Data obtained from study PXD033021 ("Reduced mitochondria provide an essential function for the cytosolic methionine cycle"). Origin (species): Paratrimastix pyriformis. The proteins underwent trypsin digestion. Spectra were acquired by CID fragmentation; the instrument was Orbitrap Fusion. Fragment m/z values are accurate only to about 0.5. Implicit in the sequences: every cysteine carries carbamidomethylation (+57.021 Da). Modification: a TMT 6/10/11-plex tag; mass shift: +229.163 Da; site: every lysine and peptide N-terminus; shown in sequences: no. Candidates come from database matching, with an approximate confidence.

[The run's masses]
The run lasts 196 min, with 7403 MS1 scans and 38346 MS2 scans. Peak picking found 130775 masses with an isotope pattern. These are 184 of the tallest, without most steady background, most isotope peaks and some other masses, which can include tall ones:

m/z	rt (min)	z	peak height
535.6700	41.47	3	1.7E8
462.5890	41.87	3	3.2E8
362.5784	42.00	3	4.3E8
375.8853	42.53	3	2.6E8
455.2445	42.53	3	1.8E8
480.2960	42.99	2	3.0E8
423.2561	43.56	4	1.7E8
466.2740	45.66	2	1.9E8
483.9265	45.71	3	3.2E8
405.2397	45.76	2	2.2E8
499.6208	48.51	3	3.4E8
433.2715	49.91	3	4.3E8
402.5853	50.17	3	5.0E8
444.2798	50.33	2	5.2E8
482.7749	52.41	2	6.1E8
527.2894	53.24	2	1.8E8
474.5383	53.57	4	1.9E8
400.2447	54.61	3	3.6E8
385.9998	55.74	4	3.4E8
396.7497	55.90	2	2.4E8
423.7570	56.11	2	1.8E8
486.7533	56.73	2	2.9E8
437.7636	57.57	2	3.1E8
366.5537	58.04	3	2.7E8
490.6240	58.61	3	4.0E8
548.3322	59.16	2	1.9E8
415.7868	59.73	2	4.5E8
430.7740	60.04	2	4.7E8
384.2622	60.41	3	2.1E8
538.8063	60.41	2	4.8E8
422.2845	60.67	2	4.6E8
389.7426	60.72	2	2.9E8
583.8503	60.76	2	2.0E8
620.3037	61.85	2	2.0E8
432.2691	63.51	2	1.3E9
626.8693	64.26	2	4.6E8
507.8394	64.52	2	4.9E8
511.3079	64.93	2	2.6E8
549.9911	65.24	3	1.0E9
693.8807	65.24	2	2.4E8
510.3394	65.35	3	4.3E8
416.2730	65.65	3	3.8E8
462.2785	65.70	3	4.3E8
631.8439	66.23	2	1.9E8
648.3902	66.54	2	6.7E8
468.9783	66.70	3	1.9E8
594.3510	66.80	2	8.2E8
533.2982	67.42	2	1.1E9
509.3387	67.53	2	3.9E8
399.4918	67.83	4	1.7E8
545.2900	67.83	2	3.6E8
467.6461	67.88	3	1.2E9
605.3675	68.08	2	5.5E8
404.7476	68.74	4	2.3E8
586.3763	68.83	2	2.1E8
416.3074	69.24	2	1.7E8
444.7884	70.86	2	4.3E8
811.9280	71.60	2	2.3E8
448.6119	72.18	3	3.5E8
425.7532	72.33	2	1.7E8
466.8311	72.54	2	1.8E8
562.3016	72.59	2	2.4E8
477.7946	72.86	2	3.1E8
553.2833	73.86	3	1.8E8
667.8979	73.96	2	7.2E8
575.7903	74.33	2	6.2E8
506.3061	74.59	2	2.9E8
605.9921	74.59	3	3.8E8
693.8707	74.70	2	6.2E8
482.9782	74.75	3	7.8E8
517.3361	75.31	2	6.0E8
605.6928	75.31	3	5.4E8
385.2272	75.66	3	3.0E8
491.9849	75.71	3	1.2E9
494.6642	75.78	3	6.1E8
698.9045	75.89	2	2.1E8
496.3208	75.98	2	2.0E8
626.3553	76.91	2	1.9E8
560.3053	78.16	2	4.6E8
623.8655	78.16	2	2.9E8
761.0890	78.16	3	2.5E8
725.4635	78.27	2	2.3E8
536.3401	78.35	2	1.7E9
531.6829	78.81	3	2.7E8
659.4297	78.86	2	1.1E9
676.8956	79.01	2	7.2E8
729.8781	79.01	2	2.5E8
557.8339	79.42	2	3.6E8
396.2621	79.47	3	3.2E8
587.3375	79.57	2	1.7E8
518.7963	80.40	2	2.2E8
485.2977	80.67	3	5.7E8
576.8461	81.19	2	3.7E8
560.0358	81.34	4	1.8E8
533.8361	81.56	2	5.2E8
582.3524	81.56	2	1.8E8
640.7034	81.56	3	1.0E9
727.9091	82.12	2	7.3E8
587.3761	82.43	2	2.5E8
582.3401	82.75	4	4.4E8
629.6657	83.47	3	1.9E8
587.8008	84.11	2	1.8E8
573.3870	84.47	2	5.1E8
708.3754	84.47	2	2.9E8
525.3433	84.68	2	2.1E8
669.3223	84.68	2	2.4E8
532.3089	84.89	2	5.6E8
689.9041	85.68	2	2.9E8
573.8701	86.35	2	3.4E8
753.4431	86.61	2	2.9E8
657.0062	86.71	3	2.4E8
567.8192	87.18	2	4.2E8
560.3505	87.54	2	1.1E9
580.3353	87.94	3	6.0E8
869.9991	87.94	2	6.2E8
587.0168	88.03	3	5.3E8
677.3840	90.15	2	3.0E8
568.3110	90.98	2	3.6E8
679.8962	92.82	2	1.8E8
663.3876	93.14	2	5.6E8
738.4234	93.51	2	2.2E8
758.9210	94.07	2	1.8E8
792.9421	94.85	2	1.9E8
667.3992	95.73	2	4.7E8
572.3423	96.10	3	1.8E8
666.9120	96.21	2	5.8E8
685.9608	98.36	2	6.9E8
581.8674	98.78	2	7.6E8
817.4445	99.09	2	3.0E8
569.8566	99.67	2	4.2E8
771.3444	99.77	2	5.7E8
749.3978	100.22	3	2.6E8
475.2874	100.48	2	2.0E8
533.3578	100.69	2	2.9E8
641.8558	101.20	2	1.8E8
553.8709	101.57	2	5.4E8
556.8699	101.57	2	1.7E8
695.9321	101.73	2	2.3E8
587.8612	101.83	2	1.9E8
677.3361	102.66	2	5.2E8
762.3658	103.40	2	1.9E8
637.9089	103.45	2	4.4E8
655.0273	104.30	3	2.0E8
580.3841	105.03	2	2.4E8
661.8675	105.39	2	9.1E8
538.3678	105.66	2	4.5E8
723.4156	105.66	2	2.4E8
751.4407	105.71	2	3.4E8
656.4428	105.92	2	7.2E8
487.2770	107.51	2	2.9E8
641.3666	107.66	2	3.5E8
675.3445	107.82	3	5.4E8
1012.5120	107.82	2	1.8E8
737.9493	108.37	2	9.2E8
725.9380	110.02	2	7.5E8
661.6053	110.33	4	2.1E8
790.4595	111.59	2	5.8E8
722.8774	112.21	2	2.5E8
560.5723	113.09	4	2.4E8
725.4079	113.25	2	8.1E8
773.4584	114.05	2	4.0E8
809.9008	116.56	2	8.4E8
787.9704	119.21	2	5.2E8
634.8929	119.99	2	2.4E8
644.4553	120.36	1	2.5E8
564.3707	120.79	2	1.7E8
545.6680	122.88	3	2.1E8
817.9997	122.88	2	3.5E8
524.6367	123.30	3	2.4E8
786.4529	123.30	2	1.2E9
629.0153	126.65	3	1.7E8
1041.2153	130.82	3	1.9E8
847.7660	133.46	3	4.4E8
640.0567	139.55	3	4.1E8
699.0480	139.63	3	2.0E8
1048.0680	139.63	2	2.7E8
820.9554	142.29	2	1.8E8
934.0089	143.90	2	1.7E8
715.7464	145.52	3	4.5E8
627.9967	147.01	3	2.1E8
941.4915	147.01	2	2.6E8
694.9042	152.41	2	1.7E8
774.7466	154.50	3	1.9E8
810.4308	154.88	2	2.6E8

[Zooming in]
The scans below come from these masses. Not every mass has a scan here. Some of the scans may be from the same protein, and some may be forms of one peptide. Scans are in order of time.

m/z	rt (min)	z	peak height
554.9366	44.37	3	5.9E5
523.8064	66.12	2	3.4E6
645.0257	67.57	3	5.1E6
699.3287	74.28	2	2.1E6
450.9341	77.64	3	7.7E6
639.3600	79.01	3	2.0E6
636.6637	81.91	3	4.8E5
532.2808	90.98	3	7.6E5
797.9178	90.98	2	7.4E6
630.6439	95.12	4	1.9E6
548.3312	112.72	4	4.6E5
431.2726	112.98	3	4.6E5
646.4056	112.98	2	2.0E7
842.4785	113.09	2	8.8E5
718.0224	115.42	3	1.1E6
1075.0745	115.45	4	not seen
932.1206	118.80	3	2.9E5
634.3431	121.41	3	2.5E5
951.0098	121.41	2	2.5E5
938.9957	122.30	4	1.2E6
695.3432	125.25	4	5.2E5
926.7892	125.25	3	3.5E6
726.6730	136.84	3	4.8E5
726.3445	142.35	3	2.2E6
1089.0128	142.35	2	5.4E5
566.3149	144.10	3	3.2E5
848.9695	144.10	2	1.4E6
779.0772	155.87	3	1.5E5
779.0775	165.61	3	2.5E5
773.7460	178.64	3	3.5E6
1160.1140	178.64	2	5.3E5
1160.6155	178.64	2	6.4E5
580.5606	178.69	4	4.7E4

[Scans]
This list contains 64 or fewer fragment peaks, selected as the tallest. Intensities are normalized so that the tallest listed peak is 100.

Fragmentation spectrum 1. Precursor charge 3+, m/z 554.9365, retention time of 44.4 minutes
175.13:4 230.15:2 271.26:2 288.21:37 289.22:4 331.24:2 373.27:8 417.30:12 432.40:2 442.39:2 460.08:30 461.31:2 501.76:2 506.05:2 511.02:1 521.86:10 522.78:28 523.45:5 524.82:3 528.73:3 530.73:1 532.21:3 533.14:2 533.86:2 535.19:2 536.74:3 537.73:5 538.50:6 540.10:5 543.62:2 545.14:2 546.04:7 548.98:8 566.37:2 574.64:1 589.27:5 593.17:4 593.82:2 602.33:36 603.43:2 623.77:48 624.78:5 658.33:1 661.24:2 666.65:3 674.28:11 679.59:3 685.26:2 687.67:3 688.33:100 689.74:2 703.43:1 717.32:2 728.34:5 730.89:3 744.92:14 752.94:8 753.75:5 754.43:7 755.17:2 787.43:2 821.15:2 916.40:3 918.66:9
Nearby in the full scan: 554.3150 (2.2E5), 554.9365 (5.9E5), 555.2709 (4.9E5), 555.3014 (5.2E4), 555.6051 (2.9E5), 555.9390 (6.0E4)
Assignments:
y1: 175.13
y2: 288.21
y3: 417.30
y4: 532.21
y7: 918.66
y8^2+: 537.73
y9^2+: 602.33
b3: 589.27
b6^2+: 501.76
b7^2+: 566.37
b8^2+: 623.77
b9^2+: 688.33
b10^2+: 744.92
b4-17: 728.34
y7^2+ or b2: 460.08
prec-18^3+: 548.98
First choice: TEERPCEDELR
Probability: 99%

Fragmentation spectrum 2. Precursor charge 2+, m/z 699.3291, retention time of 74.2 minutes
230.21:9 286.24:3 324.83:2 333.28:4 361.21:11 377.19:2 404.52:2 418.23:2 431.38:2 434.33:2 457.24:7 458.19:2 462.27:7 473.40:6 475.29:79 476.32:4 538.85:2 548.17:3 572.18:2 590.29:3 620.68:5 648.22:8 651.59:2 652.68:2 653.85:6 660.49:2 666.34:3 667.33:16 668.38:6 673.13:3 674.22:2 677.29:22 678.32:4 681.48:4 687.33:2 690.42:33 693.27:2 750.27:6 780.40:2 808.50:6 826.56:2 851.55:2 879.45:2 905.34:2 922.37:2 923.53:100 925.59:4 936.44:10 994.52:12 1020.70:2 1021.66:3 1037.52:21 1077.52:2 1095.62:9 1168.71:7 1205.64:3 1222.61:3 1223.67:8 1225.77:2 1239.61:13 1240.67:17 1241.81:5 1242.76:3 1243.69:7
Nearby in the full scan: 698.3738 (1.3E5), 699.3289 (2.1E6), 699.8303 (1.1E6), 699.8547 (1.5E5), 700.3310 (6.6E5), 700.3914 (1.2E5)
Assignments:
y4: 475.29
y5: 590.29
y6: 750.27
y7: 936.44
y8: 1037.52
b1: 361.21
b2: 462.27
b3: 648.22
b4: 808.50
b5: 923.53
b6: 994.52
b7: 1095.62
b8: 1223.67
y2-17: 286.24
y4-18: 457.24
b7-18: 1077.52
b8-18: 1205.64
a1: 333.28
a4: 780.40
prec-18^2+: 690.42
y4 M+1: 476.32
First choice: MTWCDATQR
Probability: 99%

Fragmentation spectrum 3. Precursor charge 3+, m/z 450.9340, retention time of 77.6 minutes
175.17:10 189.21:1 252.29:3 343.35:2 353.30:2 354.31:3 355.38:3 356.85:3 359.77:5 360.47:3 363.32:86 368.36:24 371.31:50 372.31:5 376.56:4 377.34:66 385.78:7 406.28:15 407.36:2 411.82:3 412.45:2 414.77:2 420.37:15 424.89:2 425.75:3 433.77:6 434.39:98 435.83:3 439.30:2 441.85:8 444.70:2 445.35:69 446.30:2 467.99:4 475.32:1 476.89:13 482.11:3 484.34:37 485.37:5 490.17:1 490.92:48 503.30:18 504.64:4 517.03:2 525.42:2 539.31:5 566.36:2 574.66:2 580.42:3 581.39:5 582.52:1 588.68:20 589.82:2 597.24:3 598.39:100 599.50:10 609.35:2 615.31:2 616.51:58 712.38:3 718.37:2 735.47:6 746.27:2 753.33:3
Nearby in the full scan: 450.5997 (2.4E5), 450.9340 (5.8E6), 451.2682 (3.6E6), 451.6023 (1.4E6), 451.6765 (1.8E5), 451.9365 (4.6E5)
Assignments:
y1: 175.17
y3: 371.31
y4: 484.34
y5: 598.39
b1: 343.35
b2: 503.30
b3: 616.51
b4^2+: 377.34
b5^2+: 434.39
b6^2+: 490.92
b7^2+: 539.31
b8^2+: 588.68
y5-17: 581.39
y6^2+ or b4-18^2+: 368.36
prec-18^3+: 445.35
y3 M+1: 372.31
y5-17 M+1: 582.52
y5 M+1: 599.50
First choice: LCLHNLPVR
Probability: 99%

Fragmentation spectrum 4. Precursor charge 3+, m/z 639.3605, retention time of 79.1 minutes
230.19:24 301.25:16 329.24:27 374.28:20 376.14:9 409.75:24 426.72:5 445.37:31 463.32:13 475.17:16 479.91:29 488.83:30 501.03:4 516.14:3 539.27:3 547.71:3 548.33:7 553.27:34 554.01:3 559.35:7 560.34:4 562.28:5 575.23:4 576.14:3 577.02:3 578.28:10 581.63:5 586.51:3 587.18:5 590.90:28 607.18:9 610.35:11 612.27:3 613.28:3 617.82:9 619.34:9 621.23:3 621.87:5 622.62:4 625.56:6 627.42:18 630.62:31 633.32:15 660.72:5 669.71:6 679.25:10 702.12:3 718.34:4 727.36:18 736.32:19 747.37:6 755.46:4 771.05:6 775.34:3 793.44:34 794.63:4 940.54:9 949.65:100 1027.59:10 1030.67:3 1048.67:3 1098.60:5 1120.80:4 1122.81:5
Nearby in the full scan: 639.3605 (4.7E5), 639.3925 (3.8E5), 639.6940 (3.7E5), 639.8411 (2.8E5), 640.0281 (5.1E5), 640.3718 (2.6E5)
Assignments:
y1: 376.14
y2: 463.32
y3: 578.28
y4: 679.25
y5: 736.32
y6: 793.44
y7: 940.54
y8: 1027.59
y9: 1098.60
b1: 329.24
b4: 610.35
b5: 747.37
b5^2+: 374.28
b6^2+: 409.75
b7^2+: 445.37
b8^2+: 488.83
b9^2+: 562.28
b10^2+: 590.90
b11^2+: 619.34
b13^2+: 727.36
b14^2+: 771.05
y6-18: 775.34
b8-18^2+: 479.91
b9-18^2+: 553.27
a1: 301.25
prec-18^3+: 633.32
First choice: VAPLHAASFGGTDSK
Probability: 99%

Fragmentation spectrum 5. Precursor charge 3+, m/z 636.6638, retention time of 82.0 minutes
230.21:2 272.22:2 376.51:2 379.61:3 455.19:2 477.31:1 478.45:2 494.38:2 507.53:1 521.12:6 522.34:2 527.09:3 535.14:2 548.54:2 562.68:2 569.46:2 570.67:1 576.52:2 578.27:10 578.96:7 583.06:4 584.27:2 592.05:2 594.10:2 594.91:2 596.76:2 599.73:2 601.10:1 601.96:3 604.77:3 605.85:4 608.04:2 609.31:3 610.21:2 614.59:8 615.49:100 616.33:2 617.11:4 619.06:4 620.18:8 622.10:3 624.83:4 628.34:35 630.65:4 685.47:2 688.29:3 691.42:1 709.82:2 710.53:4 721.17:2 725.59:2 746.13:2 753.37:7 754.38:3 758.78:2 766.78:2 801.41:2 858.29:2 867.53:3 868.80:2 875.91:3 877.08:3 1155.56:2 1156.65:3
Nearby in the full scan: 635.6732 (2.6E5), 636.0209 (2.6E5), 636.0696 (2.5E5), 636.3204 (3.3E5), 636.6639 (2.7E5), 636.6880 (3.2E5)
Assignments:
y3: 521.12
y9: 1155.56
y9^2+: 578.27
b4: 583.06
b6: 753.37
b14^2+: 867.53
y4-17: 617.11
b6 M+1: 754.38
First choice: GPAQGLPAEHSLWCR
Probability: 75%

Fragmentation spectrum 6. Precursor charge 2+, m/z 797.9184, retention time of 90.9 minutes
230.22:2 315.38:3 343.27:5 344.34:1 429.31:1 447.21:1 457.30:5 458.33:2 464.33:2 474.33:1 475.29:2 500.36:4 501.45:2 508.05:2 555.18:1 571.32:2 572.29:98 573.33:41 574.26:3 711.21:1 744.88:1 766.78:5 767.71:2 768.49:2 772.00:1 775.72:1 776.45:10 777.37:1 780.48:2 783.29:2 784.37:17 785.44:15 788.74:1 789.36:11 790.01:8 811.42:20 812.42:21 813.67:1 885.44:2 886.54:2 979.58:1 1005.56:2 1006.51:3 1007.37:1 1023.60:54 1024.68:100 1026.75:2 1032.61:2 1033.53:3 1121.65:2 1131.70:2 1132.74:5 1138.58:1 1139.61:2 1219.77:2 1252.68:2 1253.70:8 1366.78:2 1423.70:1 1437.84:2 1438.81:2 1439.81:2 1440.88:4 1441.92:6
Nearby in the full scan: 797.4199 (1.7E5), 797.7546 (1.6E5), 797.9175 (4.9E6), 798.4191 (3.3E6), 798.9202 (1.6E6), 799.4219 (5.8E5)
Assignments:
y7: 811.42
y9: 1023.60
b1: 343.27
b2: 457.30
b3: 572.29
b5: 784.37
b6: 885.44
b8: 1131.70
y9-18: 1005.56
y9-17: 1006.51
a1: 315.38
b3 M+1: 573.33
y9-17 M+1: 1007.37
First choice: LNDPDTFVSTTR
Probability: 99%

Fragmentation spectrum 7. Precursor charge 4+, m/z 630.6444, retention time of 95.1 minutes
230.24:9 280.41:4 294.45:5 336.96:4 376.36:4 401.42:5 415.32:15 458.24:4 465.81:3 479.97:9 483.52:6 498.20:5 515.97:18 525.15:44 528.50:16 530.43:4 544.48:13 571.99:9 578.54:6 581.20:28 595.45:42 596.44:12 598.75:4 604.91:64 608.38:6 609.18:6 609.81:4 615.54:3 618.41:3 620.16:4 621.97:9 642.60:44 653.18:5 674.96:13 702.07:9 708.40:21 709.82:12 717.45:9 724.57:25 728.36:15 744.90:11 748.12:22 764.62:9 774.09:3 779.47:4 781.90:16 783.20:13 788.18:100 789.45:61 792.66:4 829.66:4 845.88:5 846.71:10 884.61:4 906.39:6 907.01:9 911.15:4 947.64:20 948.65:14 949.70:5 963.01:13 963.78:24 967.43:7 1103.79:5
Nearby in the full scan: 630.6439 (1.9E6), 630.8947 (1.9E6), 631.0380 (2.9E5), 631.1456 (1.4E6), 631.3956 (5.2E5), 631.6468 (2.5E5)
Assignments:
y3: 401.42
y4: 498.20
y5: 595.45
y6: 708.40
y7: 779.47
y9: 947.64
y10^2+: 653.18
y11^2+: 717.45
y12^2+: 781.90
y15^2+: 967.43
b1^2+: 294.45
b3: 829.66
b3^2+: 415.32
b4^2+: 479.97
b5^2+: 544.48
b6^2+: 608.38
b9^3+: 581.20
b10^2+: 907.01
b10^3+: 604.91
b11^2+: 963.01
b11^3+: 642.60
b12^3+: 674.96
b14^3+: 744.90
y5 M+1: 596.44
y9 M+1: 948.65
First choice: KLEEEQKPAAIPPLLR
Probability: 99%

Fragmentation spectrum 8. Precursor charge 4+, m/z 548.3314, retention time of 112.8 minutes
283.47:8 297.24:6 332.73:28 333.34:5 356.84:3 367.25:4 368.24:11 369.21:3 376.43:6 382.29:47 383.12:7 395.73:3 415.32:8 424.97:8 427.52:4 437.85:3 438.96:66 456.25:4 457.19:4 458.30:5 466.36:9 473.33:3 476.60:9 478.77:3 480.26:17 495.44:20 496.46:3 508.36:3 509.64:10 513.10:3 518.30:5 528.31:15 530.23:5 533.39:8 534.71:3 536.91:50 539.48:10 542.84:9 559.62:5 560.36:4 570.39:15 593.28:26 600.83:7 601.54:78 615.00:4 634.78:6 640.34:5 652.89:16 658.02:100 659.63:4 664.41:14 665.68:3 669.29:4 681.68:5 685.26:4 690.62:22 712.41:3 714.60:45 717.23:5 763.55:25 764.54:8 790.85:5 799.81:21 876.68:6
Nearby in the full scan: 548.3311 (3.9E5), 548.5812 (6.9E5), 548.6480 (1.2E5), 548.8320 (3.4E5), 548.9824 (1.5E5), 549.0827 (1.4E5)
Assignments: nothing assigned
First choice: unassigned

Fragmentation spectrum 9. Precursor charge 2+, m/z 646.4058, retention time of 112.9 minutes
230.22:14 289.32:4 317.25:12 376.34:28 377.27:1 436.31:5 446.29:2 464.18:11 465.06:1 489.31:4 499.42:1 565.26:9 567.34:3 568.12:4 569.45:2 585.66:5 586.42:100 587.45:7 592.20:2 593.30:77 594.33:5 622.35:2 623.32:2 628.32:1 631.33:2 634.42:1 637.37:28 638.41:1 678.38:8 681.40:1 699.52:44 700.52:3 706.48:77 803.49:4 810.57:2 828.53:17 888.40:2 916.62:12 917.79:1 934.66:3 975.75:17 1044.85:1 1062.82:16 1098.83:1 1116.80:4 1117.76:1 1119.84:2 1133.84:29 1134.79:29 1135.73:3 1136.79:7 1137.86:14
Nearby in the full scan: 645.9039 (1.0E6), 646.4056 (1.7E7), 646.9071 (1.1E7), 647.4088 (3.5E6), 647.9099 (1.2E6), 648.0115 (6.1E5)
Assignments:
y1: 376.34
y2: 489.31
y3: 586.42
y4: 699.52
y5: 828.53
y6: 975.75
b1: 317.25
b2: 464.18
b3: 593.30
b4: 706.48
b5: 803.49
b6: 916.62
y3-17: 569.45
y5-18: 810.57
b2-18: 446.29
a1: 289.32
a2: 436.31
a3: 565.26
a4: 678.38
prec-18^2+: 637.37
y1 M+1: 377.27
b2 M+1: 465.06
y3 M+1: 587.45
b3 M+1: 594.33
y4 M+1: 700.52
b6 M+1: 917.79
First choice: SFELPLK
Probability: 99%

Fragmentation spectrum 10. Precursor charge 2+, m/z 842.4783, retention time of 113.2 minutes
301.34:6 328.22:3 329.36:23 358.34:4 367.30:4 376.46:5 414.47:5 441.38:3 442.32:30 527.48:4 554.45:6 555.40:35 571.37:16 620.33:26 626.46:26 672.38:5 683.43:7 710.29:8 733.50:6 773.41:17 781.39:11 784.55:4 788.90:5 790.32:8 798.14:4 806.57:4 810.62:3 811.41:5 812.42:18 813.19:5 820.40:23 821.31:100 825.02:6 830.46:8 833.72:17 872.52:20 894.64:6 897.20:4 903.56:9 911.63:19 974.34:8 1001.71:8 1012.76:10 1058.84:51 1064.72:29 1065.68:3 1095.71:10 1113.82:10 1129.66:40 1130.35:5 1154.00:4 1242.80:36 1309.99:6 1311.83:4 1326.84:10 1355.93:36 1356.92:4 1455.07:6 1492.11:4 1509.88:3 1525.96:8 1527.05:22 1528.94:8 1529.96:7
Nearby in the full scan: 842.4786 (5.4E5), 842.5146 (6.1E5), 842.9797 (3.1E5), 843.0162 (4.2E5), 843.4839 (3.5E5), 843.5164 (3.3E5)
Assignments:
y1: 376.46
y4: 710.29
y5: 781.39
y6: 894.64
y8: 1064.72
y10: 1326.84
b3: 620.33
b5: 790.32
b6: 903.56
b5-17: 773.41
prec-18^2+: 833.72
y8 M+1: 1065.68
First choice: QFDGLLAGYNK
Probability: 65%

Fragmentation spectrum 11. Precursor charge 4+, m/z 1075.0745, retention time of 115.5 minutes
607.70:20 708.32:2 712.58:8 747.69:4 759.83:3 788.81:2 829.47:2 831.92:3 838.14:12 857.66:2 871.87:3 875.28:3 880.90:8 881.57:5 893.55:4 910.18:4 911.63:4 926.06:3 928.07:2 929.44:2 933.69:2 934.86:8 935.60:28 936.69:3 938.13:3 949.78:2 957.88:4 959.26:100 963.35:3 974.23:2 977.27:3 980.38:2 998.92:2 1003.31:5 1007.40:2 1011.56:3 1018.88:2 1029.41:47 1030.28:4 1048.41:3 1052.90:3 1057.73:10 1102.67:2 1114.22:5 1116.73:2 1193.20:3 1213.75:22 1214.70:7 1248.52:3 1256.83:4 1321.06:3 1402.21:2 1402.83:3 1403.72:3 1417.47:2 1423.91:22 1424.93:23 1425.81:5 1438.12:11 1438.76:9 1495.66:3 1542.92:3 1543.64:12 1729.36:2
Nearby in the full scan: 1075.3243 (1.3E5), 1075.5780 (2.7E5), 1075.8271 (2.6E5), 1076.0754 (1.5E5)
Assignments:
y8: 1029.41
y9: 1116.73
y10: 1213.75
y10^2+: 607.70
y12: 1423.91
y12^2+: 712.58
b19^2+: 1256.83
b19^3+: 838.14
b21^2+: 1321.06
b22^2+: 1402.21
b23^2+: 1438.12
b23^3+: 959.26
b25^2+: 1542.92
y8-18: 1011.56
a4 or b22^3+: 935.60
y8 M+1: 1030.28
y10 M+1: 1214.70
y12 M+1: 1424.93
First choice: KQTM(+15.99)PAFHPELVAAETSAQGAYAPIPSADPIAADK
Probability: 90%

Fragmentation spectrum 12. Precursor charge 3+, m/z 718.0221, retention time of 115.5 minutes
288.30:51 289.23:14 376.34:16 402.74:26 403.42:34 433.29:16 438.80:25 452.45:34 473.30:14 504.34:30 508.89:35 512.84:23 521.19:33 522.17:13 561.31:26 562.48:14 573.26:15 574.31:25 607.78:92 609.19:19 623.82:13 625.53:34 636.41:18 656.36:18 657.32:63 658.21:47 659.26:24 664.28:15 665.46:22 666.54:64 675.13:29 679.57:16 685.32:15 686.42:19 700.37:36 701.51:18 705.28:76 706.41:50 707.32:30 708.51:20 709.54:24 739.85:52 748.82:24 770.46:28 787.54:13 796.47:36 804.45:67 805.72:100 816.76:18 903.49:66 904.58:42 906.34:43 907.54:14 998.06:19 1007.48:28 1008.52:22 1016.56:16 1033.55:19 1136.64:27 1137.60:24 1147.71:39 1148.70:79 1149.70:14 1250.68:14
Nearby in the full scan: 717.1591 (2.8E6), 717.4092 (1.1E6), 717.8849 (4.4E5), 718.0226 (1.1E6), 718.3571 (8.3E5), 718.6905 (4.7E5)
Assignments:
y3: 521.19
y4: 658.21
y6: 906.34
y7: 1007.48
y7^2+: 504.34
y9^2+: 625.53
y10^2+: 675.13
b3: 574.31
b4: 705.28
b5: 804.45
b6: 903.49
b7: 1016.56
b7^2+: 508.89
b8^2+: 573.26
b9^2+: 623.82
b10-18^2+: 665.46
y3 M+1: 522.17
y4 M+1: 659.26
y7 M+1: 1008.52
First choice: DTQMVVIETTFHCWR
Probability: 99%

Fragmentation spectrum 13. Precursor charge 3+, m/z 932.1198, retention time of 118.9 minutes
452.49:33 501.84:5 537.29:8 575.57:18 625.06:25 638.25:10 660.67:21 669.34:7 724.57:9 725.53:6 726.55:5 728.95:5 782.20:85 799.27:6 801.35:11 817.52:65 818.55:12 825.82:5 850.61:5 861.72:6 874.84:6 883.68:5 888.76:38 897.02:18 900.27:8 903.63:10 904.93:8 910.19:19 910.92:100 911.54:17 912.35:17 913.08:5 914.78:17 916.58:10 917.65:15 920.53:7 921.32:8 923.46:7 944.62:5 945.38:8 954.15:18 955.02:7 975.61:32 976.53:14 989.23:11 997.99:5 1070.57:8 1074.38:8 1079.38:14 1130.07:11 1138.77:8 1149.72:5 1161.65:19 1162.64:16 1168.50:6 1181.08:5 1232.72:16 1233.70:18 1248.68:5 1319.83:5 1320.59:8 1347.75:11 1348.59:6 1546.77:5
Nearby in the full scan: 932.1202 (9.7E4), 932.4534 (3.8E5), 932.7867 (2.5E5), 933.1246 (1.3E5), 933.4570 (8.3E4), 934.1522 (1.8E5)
Assignments:
y4: 537.29
y8: 975.61
y9: 1161.65
y10: 1232.72
y11: 1347.75
y13: 1546.77
y15^2+: 897.02
b6: 903.63
b6^2+: 452.49
b7^2+: 501.84
b8: 1149.72
b8^2+: 575.57
b9^2+: 625.06
b10: 1319.83
b10^2+: 660.67
b11^2+: 724.57
b12^2+: 782.20
b13^2+: 817.52
b14^2+: 910.92
b15^2+: 954.15
b17^2+: 1079.38
b15-18^2+: 945.38
y7 or y15-17^2+: 888.76
y8 M+1: 976.53
y9 M+1: 1162.64
y11 M+1: 1348.59
First choice: RPGFTDVFVAQDAWSSYTTM(+15.99)NR
Probability: 99%

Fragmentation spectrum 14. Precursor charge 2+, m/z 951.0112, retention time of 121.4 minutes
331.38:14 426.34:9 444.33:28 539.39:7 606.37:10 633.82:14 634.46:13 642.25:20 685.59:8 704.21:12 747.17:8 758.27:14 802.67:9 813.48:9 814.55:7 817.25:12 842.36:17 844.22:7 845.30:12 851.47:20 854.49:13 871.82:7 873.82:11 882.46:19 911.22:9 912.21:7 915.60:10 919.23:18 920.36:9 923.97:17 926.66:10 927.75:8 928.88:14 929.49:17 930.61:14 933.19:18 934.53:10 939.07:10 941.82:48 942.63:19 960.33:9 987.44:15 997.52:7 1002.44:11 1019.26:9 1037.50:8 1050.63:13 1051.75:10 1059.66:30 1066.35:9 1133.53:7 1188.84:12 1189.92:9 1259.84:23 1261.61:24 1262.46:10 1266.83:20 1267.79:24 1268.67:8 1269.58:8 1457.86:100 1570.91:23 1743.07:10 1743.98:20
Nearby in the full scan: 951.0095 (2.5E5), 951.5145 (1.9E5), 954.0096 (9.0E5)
Assignments:
y6: 802.67
y7: 915.60
y8: 1002.44
y9: 1059.66
y10: 1188.84
y13: 1457.86
y14: 1570.91
b1: 331.38
b2: 444.33
b6: 842.36
b2-18: 426.34
a5: 685.59
y5 or b4: 642.25
b10 or y11: 1259.84
prec-18^2+: 941.82
y10 M+1: 1189.92
First choice: TLPTAEGSLCPLWAR
Probability: 99%

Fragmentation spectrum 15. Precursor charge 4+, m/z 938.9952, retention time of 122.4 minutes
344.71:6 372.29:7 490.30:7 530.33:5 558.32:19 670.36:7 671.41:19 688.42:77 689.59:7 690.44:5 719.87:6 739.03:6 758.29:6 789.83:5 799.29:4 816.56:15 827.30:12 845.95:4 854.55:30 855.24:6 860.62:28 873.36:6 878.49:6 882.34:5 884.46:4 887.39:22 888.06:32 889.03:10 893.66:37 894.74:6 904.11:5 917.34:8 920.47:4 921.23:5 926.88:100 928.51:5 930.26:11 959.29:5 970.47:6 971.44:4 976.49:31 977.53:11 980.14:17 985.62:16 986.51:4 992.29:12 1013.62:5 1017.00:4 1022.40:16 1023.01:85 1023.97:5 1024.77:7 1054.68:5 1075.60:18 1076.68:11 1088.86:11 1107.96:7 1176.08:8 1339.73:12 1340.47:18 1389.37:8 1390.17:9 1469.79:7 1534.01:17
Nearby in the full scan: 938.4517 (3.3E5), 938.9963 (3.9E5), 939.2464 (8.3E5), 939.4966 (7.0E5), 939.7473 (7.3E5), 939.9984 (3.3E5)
Assignments: nothing assigned
First choice: no peptide assigned

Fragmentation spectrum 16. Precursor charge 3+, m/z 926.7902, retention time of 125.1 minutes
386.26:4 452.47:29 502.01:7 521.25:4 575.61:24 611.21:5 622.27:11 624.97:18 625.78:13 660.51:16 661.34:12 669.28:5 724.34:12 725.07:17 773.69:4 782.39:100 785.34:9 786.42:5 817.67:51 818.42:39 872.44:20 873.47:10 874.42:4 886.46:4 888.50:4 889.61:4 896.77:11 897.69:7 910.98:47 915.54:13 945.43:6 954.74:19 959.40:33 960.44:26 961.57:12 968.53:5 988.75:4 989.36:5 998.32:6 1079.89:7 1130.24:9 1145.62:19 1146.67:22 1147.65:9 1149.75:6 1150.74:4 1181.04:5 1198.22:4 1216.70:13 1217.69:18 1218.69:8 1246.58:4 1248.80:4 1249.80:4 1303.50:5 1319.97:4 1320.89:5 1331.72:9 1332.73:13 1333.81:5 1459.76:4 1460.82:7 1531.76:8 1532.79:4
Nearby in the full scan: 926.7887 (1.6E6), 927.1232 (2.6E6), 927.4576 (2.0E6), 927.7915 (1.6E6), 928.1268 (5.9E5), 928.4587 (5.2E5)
Against scan 13, the neutral mass is about 15.99 Da lighter. Recurring here: that scan's b8, b8^2+, b9^2+, b10, b10^2+, b11^2+, b12^2+ and b13^2+. Moved by the same mass: that scan's y4 to 521.25, y8 to 959.40, y9 to 1145.62, y10 to 1216.70, y11 to 1331.72.
Assignments:
y4: 521.25
y5: 622.27
y6: 785.34
y7: 872.44
y8: 959.40
y9: 1145.62
y10: 1216.70
y11: 1331.72
y12: 1459.76
b1: 386.26
b6^2+: 452.47
b7^2+: 502.01
b8: 1149.75
b8^2+: 575.61
b9: 1248.80
b9^2+: 624.97
b10: 1319.97
b10^2+: 660.51
b11^2+: 724.34
b12^2+: 782.39
b13^2+: 817.67
b6-17: 886.46
y6 M+1: 786.42
y7 M+1: 873.47
b8 M+1: 1150.74
b9 M+1: 1249.80
First choice: RPGFTDVFVAQDAWSSYTTMNR
Probability: 99%

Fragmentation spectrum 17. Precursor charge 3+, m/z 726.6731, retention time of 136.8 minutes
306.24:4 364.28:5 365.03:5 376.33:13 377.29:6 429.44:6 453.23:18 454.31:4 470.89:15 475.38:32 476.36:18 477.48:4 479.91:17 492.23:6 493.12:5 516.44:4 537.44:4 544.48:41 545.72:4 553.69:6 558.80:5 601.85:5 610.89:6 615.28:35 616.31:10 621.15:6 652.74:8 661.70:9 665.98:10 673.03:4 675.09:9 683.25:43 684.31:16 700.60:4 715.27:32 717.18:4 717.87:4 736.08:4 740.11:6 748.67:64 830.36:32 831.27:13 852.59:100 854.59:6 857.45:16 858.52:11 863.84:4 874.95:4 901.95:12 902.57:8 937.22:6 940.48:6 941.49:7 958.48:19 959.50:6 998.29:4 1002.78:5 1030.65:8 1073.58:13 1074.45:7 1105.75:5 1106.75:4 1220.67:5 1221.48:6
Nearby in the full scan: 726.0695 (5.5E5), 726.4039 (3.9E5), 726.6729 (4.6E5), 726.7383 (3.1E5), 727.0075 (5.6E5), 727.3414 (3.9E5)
Assignments:
y2: 306.24
y3: 453.23
y5: 683.25
y6: 830.36
y8: 1073.58
y8^2+: 537.44
y10^2+: 661.70
b4: 615.28
b6: 857.45
b9: 1220.67
b10^2+: 675.09
b11^2+: 748.67
b10-18^2+: 665.98
y7^2+ or b7^2+: 479.91
b8-18^2+ or b3: 544.48
y10-17^2+ or y10-18^2+: 652.74
b7 or y7: 958.48
y3 M+1: 454.31
b4 M+1: 616.31
y5 M+1: 684.31
y6 M+1: 831.27
b6 M+1: 858.52
y8 M+1: 1074.45
First choice: DQAAIETFDQFN(+0.98)DFMR
Probability: 90%

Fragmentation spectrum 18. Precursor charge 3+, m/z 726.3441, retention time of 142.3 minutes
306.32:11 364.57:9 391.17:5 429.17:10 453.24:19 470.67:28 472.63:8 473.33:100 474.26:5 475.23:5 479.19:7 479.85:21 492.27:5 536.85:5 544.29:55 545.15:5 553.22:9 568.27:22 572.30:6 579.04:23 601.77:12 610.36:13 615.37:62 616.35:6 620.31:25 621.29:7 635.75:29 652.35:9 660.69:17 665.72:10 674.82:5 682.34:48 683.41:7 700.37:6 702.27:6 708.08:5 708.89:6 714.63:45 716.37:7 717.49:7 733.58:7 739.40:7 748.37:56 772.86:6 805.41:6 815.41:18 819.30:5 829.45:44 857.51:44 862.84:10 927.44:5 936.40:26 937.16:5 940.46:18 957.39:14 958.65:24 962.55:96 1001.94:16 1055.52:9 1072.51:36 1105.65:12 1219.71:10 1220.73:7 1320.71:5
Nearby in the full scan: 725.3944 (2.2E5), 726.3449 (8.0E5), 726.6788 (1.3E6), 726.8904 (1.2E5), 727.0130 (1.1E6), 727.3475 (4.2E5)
Relative to scan 17, the neutral mass is about 0.99 Da lighter. Recurring here: scan 17's b4, b6, b10^2+, b11^2+, y2 and y3.
Assignments:
y2: 306.32
y3: 453.24
y4: 568.27
y5: 682.34
y6: 829.45
y7: 957.39
y7^2+: 479.19
y8: 1072.51
y8^2+: 536.85
y9: 1219.71
y9^2+: 610.36
y10^2+: 660.69
b2: 473.33
b3: 544.29
b4: 615.37
b6: 857.51
b7: 958.65
b8: 1105.65
b8^2+: 553.22
b10^2+: 674.82
b11^2+: 748.37
b12^2+: 805.41
b13^2+: 862.84
b14^2+: 936.40
b15^2+: 1001.94
y11-18^2+: 716.37
y12-18^2+: 772.86
b11-18^2+: 739.40
b14-18^2+: 927.44
y7-17 or b7-18: 940.46
b2 M+1: 474.26
b3 M+1: 545.15
b4 M+1: 616.35
y5 M+1: 683.41
First choice: DQAAIETFDQFNDFMR
Probability: 99%

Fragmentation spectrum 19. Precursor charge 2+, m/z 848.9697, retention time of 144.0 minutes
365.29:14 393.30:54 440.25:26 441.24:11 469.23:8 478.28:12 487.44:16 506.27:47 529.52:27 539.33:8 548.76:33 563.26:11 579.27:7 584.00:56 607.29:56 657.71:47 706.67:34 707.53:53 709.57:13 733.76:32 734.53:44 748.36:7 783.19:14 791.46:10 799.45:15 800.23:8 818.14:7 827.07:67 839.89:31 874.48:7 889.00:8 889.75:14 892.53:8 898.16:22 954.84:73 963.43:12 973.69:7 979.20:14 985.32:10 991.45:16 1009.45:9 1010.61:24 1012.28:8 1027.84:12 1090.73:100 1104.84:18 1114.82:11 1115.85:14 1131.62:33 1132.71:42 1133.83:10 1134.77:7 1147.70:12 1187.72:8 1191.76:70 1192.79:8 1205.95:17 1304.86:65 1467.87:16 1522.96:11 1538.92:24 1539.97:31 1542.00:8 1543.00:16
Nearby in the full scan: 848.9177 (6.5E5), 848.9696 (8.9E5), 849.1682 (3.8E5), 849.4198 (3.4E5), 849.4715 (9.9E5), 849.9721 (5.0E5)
Assignments:
y5: 706.67
y9: 1090.73
y10: 1191.76
y11: 1304.86
b1: 393.30
b2: 506.27
b3: 607.29
b5: 791.46
b6: 892.53
b8: 1104.84
b9: 1205.95
b11: 1522.96
b6-18: 874.48
b7-18: 973.69
b9-18: 1187.72
a1: 365.29
a2: 478.28
a3: 579.27
prec-18^2+: 839.89
y10 M+1: 1192.79
First choice: YITPSTVLTWMR
Probability: 99%

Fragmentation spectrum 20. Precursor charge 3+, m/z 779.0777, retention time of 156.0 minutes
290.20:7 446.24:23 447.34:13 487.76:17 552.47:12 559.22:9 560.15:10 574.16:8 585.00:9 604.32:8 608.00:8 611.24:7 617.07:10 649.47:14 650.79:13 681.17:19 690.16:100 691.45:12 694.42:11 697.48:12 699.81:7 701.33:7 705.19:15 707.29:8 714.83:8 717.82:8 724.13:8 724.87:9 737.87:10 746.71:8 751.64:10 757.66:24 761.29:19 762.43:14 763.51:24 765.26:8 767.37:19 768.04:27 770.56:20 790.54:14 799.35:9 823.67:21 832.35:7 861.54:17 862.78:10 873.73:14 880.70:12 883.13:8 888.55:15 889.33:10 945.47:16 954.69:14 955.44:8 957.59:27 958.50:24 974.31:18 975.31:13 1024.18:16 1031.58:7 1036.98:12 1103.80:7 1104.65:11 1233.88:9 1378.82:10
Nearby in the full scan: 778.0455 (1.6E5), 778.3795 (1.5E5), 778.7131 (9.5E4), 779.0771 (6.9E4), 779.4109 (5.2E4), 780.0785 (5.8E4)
Assignments:
y2: 290.20
y4: 446.24
y5: 559.22
y9: 957.59
y10: 1104.65
y11^2+: 617.07
y13^2+: 737.87
b4: 604.32
b5: 790.54
b6: 861.54
b8: 1103.80
b10: 1378.82
b12^2+: 767.37
b13^2+: 823.67
b15^2+: 945.47
b16^2+: 974.31
y14-17^2+: 765.26
b10-18^2+ or y12^2+: 681.17
b10^2+ or y6: 690.16
First choice: AGFVWAIEQM(+15.99)PGLMIGVDR
Probability: 99%

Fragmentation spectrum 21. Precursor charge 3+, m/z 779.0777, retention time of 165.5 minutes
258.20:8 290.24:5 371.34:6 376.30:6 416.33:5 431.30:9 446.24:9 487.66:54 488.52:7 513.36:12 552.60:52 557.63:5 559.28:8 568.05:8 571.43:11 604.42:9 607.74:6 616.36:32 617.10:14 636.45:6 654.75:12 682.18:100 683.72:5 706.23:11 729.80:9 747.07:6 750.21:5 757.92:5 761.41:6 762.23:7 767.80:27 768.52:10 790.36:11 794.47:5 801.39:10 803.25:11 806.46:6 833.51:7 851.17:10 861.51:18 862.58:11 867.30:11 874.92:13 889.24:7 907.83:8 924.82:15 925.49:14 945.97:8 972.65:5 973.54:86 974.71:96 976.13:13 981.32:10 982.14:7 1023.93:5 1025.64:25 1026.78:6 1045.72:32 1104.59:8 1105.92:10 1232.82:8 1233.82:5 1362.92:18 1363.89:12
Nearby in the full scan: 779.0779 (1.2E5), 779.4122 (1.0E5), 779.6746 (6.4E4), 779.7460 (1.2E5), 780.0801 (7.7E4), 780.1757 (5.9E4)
Same precursor as scan 20, but 10 min later. A modification may sit on another residue here, which would move the fragments between the two sites. The peaks in common include scan 20's b4, b5, b6, y2, y4, y5, y10 and y11^2+.
Assignments:
y2: 290.24
y4: 446.24
y5: 559.28
y6: 706.23
y9: 973.54
y9^2+: 487.66
y10: 1104.59
y11: 1232.82
y11^2+: 617.10
b4: 604.42
b5: 790.36
b6: 861.51
b6^2+: 431.30
b9^2+: 616.36
b10: 1362.92
b10^2+: 682.18
b14^2+: 889.24
y3-18: 371.34
y7-18: 801.39
b13-18^2+: 806.46
a6: 833.51
y10^2+ or b8^2+: 552.60
b6 M+1: 862.58
y11 M+1: 1233.82
b10 M+1: 1363.89
First choice: AGFVWAIEQMPGLM(+15.99)IGVDR
Probability: 99%

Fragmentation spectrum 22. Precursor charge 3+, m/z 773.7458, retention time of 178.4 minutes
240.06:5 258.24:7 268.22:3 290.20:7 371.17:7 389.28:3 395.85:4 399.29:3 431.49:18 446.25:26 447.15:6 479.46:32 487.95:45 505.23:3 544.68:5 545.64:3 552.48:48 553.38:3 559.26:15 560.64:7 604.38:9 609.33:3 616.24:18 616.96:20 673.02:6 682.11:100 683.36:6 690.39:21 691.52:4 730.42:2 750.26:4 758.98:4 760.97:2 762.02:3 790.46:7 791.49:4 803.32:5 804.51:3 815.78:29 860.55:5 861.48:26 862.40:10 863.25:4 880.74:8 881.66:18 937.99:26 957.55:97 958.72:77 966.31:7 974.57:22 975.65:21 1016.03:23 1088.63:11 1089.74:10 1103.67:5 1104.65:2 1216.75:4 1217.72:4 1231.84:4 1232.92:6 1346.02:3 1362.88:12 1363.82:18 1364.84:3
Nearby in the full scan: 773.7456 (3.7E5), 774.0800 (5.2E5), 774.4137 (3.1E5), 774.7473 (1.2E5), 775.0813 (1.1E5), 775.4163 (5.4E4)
Against scan 20, the neutral mass is about 16.00 Da lighter. Shared peaks include that scan's b4, b5, b6, b8, y2, y4, y5 and y9. Moved by the same mass, divided by the ion's charge: that scan's b10 to 1362.88, b12^2+ to 758.98, b13^2+ to 815.78, y10 to 1088.63.
Assignments:
y2: 290.20
y3: 389.28
y4: 446.25
y5: 559.26
y6: 690.39
y7: 803.32
y8: 860.55
y9: 957.55
y9^2+: 479.46
y10: 1088.63
y11: 1216.75
b3: 505.23
b4: 604.38
b5: 790.46
b6: 861.48
b6^2+: 431.49
b7: 974.57
b7^2+: 487.95
b8: 1103.67
b8^2+: 552.48
b9^2+: 616.24
b10: 1362.88
b10^2+: 682.11
b12^2+: 758.98
b13^2+: 815.78
b15^2+: 937.99
b17^2+: 1016.03
y3-18: 371.17
y4 M+1: 447.15
y6 M+1: 691.52
b5 M+1: 791.49
y7 M+1: 804.51
b6 M+1: 862.40
y10 M+1: 1089.74
b8 M+1: 1104.65
y11 M+1: 1217.72
First choice: AGFVWAIEQMPGLMIGVDR
Probability: 99%

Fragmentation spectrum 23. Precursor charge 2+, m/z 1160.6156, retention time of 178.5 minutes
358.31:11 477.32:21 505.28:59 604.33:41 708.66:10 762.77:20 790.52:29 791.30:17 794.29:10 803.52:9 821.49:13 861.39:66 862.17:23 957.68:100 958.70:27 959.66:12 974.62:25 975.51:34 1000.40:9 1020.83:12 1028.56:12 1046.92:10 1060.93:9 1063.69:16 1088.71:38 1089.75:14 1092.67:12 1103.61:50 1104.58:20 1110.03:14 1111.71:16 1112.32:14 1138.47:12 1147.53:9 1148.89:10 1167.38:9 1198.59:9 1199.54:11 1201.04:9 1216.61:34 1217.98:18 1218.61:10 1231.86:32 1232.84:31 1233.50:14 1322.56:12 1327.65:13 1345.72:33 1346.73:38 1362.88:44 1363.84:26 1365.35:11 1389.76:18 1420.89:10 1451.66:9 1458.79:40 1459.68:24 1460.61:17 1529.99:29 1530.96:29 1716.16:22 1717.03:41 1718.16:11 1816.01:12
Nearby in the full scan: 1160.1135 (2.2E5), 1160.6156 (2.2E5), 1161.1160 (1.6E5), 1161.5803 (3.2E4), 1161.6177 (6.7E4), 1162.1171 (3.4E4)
Assignments:
y7: 803.52
y9: 957.68
y10: 1088.71
y11: 1216.61
y12: 1345.72
y13: 1458.79
y14: 1529.99
y15: 1716.16
b2: 358.31
b3: 505.28
b4: 604.33
b5: 790.52
b6: 861.39
b7: 974.62
b8: 1103.61
b9: 1231.86
b10: 1362.88
y11-18: 1198.59
y12-18: 1327.65
a3: 477.32
y9 M+1: 958.70
y10 M+1: 1089.75
b8 M+1: 1104.58
b10 M+1: 1363.84
y14 M+1: 1530.96
First choice: AGFVWAIEQMPGLMIGVDR selected as M+1
Probability: 99%

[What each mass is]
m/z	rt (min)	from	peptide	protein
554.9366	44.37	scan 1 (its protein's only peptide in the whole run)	TEERPCEDELR	mitogen-activated protein kinase kinase kinase (A0ABQ8UD21) (rests on one peptide)
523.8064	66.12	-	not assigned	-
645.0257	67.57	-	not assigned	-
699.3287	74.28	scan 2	MTWCDATQR	Fibronectin type-III domain-containing protein (A0ABQ8UGD9)
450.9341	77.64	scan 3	LCLHNLPVR	RNA-binding protein 28 (A0ABQ8UX37)
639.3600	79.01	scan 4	VAPLHAASFGGTDSK	Phospholipase B-like (A0ABQ8UNI6)
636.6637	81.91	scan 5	GPAQGLPAEHSLWCR (uncertain)	Fibronectin type-III domain-containing protein (A0ABQ8UGD9), if the peptide is right
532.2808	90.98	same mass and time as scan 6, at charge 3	LNDPDTFVSTTR	RNA-binding protein 28 (A0ABQ8UX37)
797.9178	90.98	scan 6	LNDPDTFVSTTR	RNA-binding protein 28 (A0ABQ8UX37)
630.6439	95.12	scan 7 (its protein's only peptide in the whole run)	KLEEEQKPAAIPPLLR	CCAAT-displacement protein alternatively spliced product (A0ABQ9YMU6) (rests on one peptide)
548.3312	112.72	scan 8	not assigned	-
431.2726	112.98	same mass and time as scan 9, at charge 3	SFELPLK	Phospholipase B-like (A0ABQ8UNI6)
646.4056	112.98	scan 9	SFELPLK	Phospholipase B-like (A0ABQ8UNI6)
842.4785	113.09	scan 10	QFDGLLAGYNK (uncertain)	Phospholipase B-like (A0ABQ8UNI6), if the peptide is right
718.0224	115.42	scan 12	DTQMVVIETTFHCWR	Phospholipase B-like (A0ABQ8UNI6)
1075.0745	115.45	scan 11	KQTM(+15.99)PAFHPELVAAETSAQGAYAPIPSADPIAADK	Phospholipase B-like (A0ABQ8UNI6)
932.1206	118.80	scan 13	RPGFTDVFVAQDAWSSYTTM(+15.99)NR	Phospholipase B-like (A0ABQ8UNI6)
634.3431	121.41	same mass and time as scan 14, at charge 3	TLPTAEGSLCPLWAR	Fibronectin type-III domain-containing protein (A0ABQ8UGD9)
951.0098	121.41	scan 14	TLPTAEGSLCPLWAR	Fibronectin type-III domain-containing protein (A0ABQ8UGD9)
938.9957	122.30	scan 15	not assigned	-
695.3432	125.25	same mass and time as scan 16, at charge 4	RPGFTDVFVAQDAWSSYTTMNR	Phospholipase B-like (A0ABQ8UNI6)
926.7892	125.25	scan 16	RPGFTDVFVAQDAWSSYTTMNR	Phospholipase B-like (A0ABQ8UNI6)
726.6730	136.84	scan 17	DQAAIETFDQFN(+0.98)DFMR	Phospholipase B-like (A0ABQ8UNI6)
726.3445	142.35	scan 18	DQAAIETFDQFNDFMR	Phospholipase B-like (A0ABQ8UNI6)
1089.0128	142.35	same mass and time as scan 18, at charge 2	DQAAIETFDQFNDFMR	Phospholipase B-like (A0ABQ8UNI6)
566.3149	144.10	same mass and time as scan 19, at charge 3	YITPSTVLTWMR	Phospholipase B-like (A0ABQ8UNI6)
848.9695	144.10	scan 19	YITPSTVLTWMR	Phospholipase B-like (A0ABQ8UNI6)
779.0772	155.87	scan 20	AGFVWAIEQM(+15.99)PGLMIGVDR	Phospholipase B-like (A0ABQ8UNI6)
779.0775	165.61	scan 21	AGFVWAIEQMPGLM(+15.99)IGVDR	Phospholipase B-like (A0ABQ8UNI6)
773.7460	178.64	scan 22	AGFVWAIEQMPGLMIGVDR	Phospholipase B-like (A0ABQ8UNI6)
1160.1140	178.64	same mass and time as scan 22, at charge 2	AGFVWAIEQMPGLMIGVDR	Phospholipase B-like (A0ABQ8UNI6)
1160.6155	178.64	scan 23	AGFVWAIEQMPGLMIGVDR selected as M+1	Phospholipase B-like (A0ABQ8UNI6)
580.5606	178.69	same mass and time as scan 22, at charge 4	AGFVWAIEQMPGLMIGVDR	Phospholipase B-like (A0ABQ8UNI6)

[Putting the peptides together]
- Scans 2 and 14: 2 peptides of Fibronectin type-III domain-containing protein (PAPYR_7668, A0ABQ8UGD9). These scans cover residues 1249-1272 of its 1288 residues. Scan 5 may belong here too.
- Scans 3 and 6: 2 peptides of RNA-binding protein 28 (PAPYR_408, A0ABQ8UX37). These scans cover residues 205-225 of its 543 residues.
- Scans 4, 9, 11, 12, 13, 16, 17, 18, 19, 20, 21, 22 and 23: 8 peptides of Phospholipase B-like (PAPYR_2975, A0ABQ8UNI6). These scans cover residues 224-245, 249-255, 283-297, 304-315, 361-379, 431-446, 472-486 and 585-619 of its 619 residues. Scan 10 may belong here too.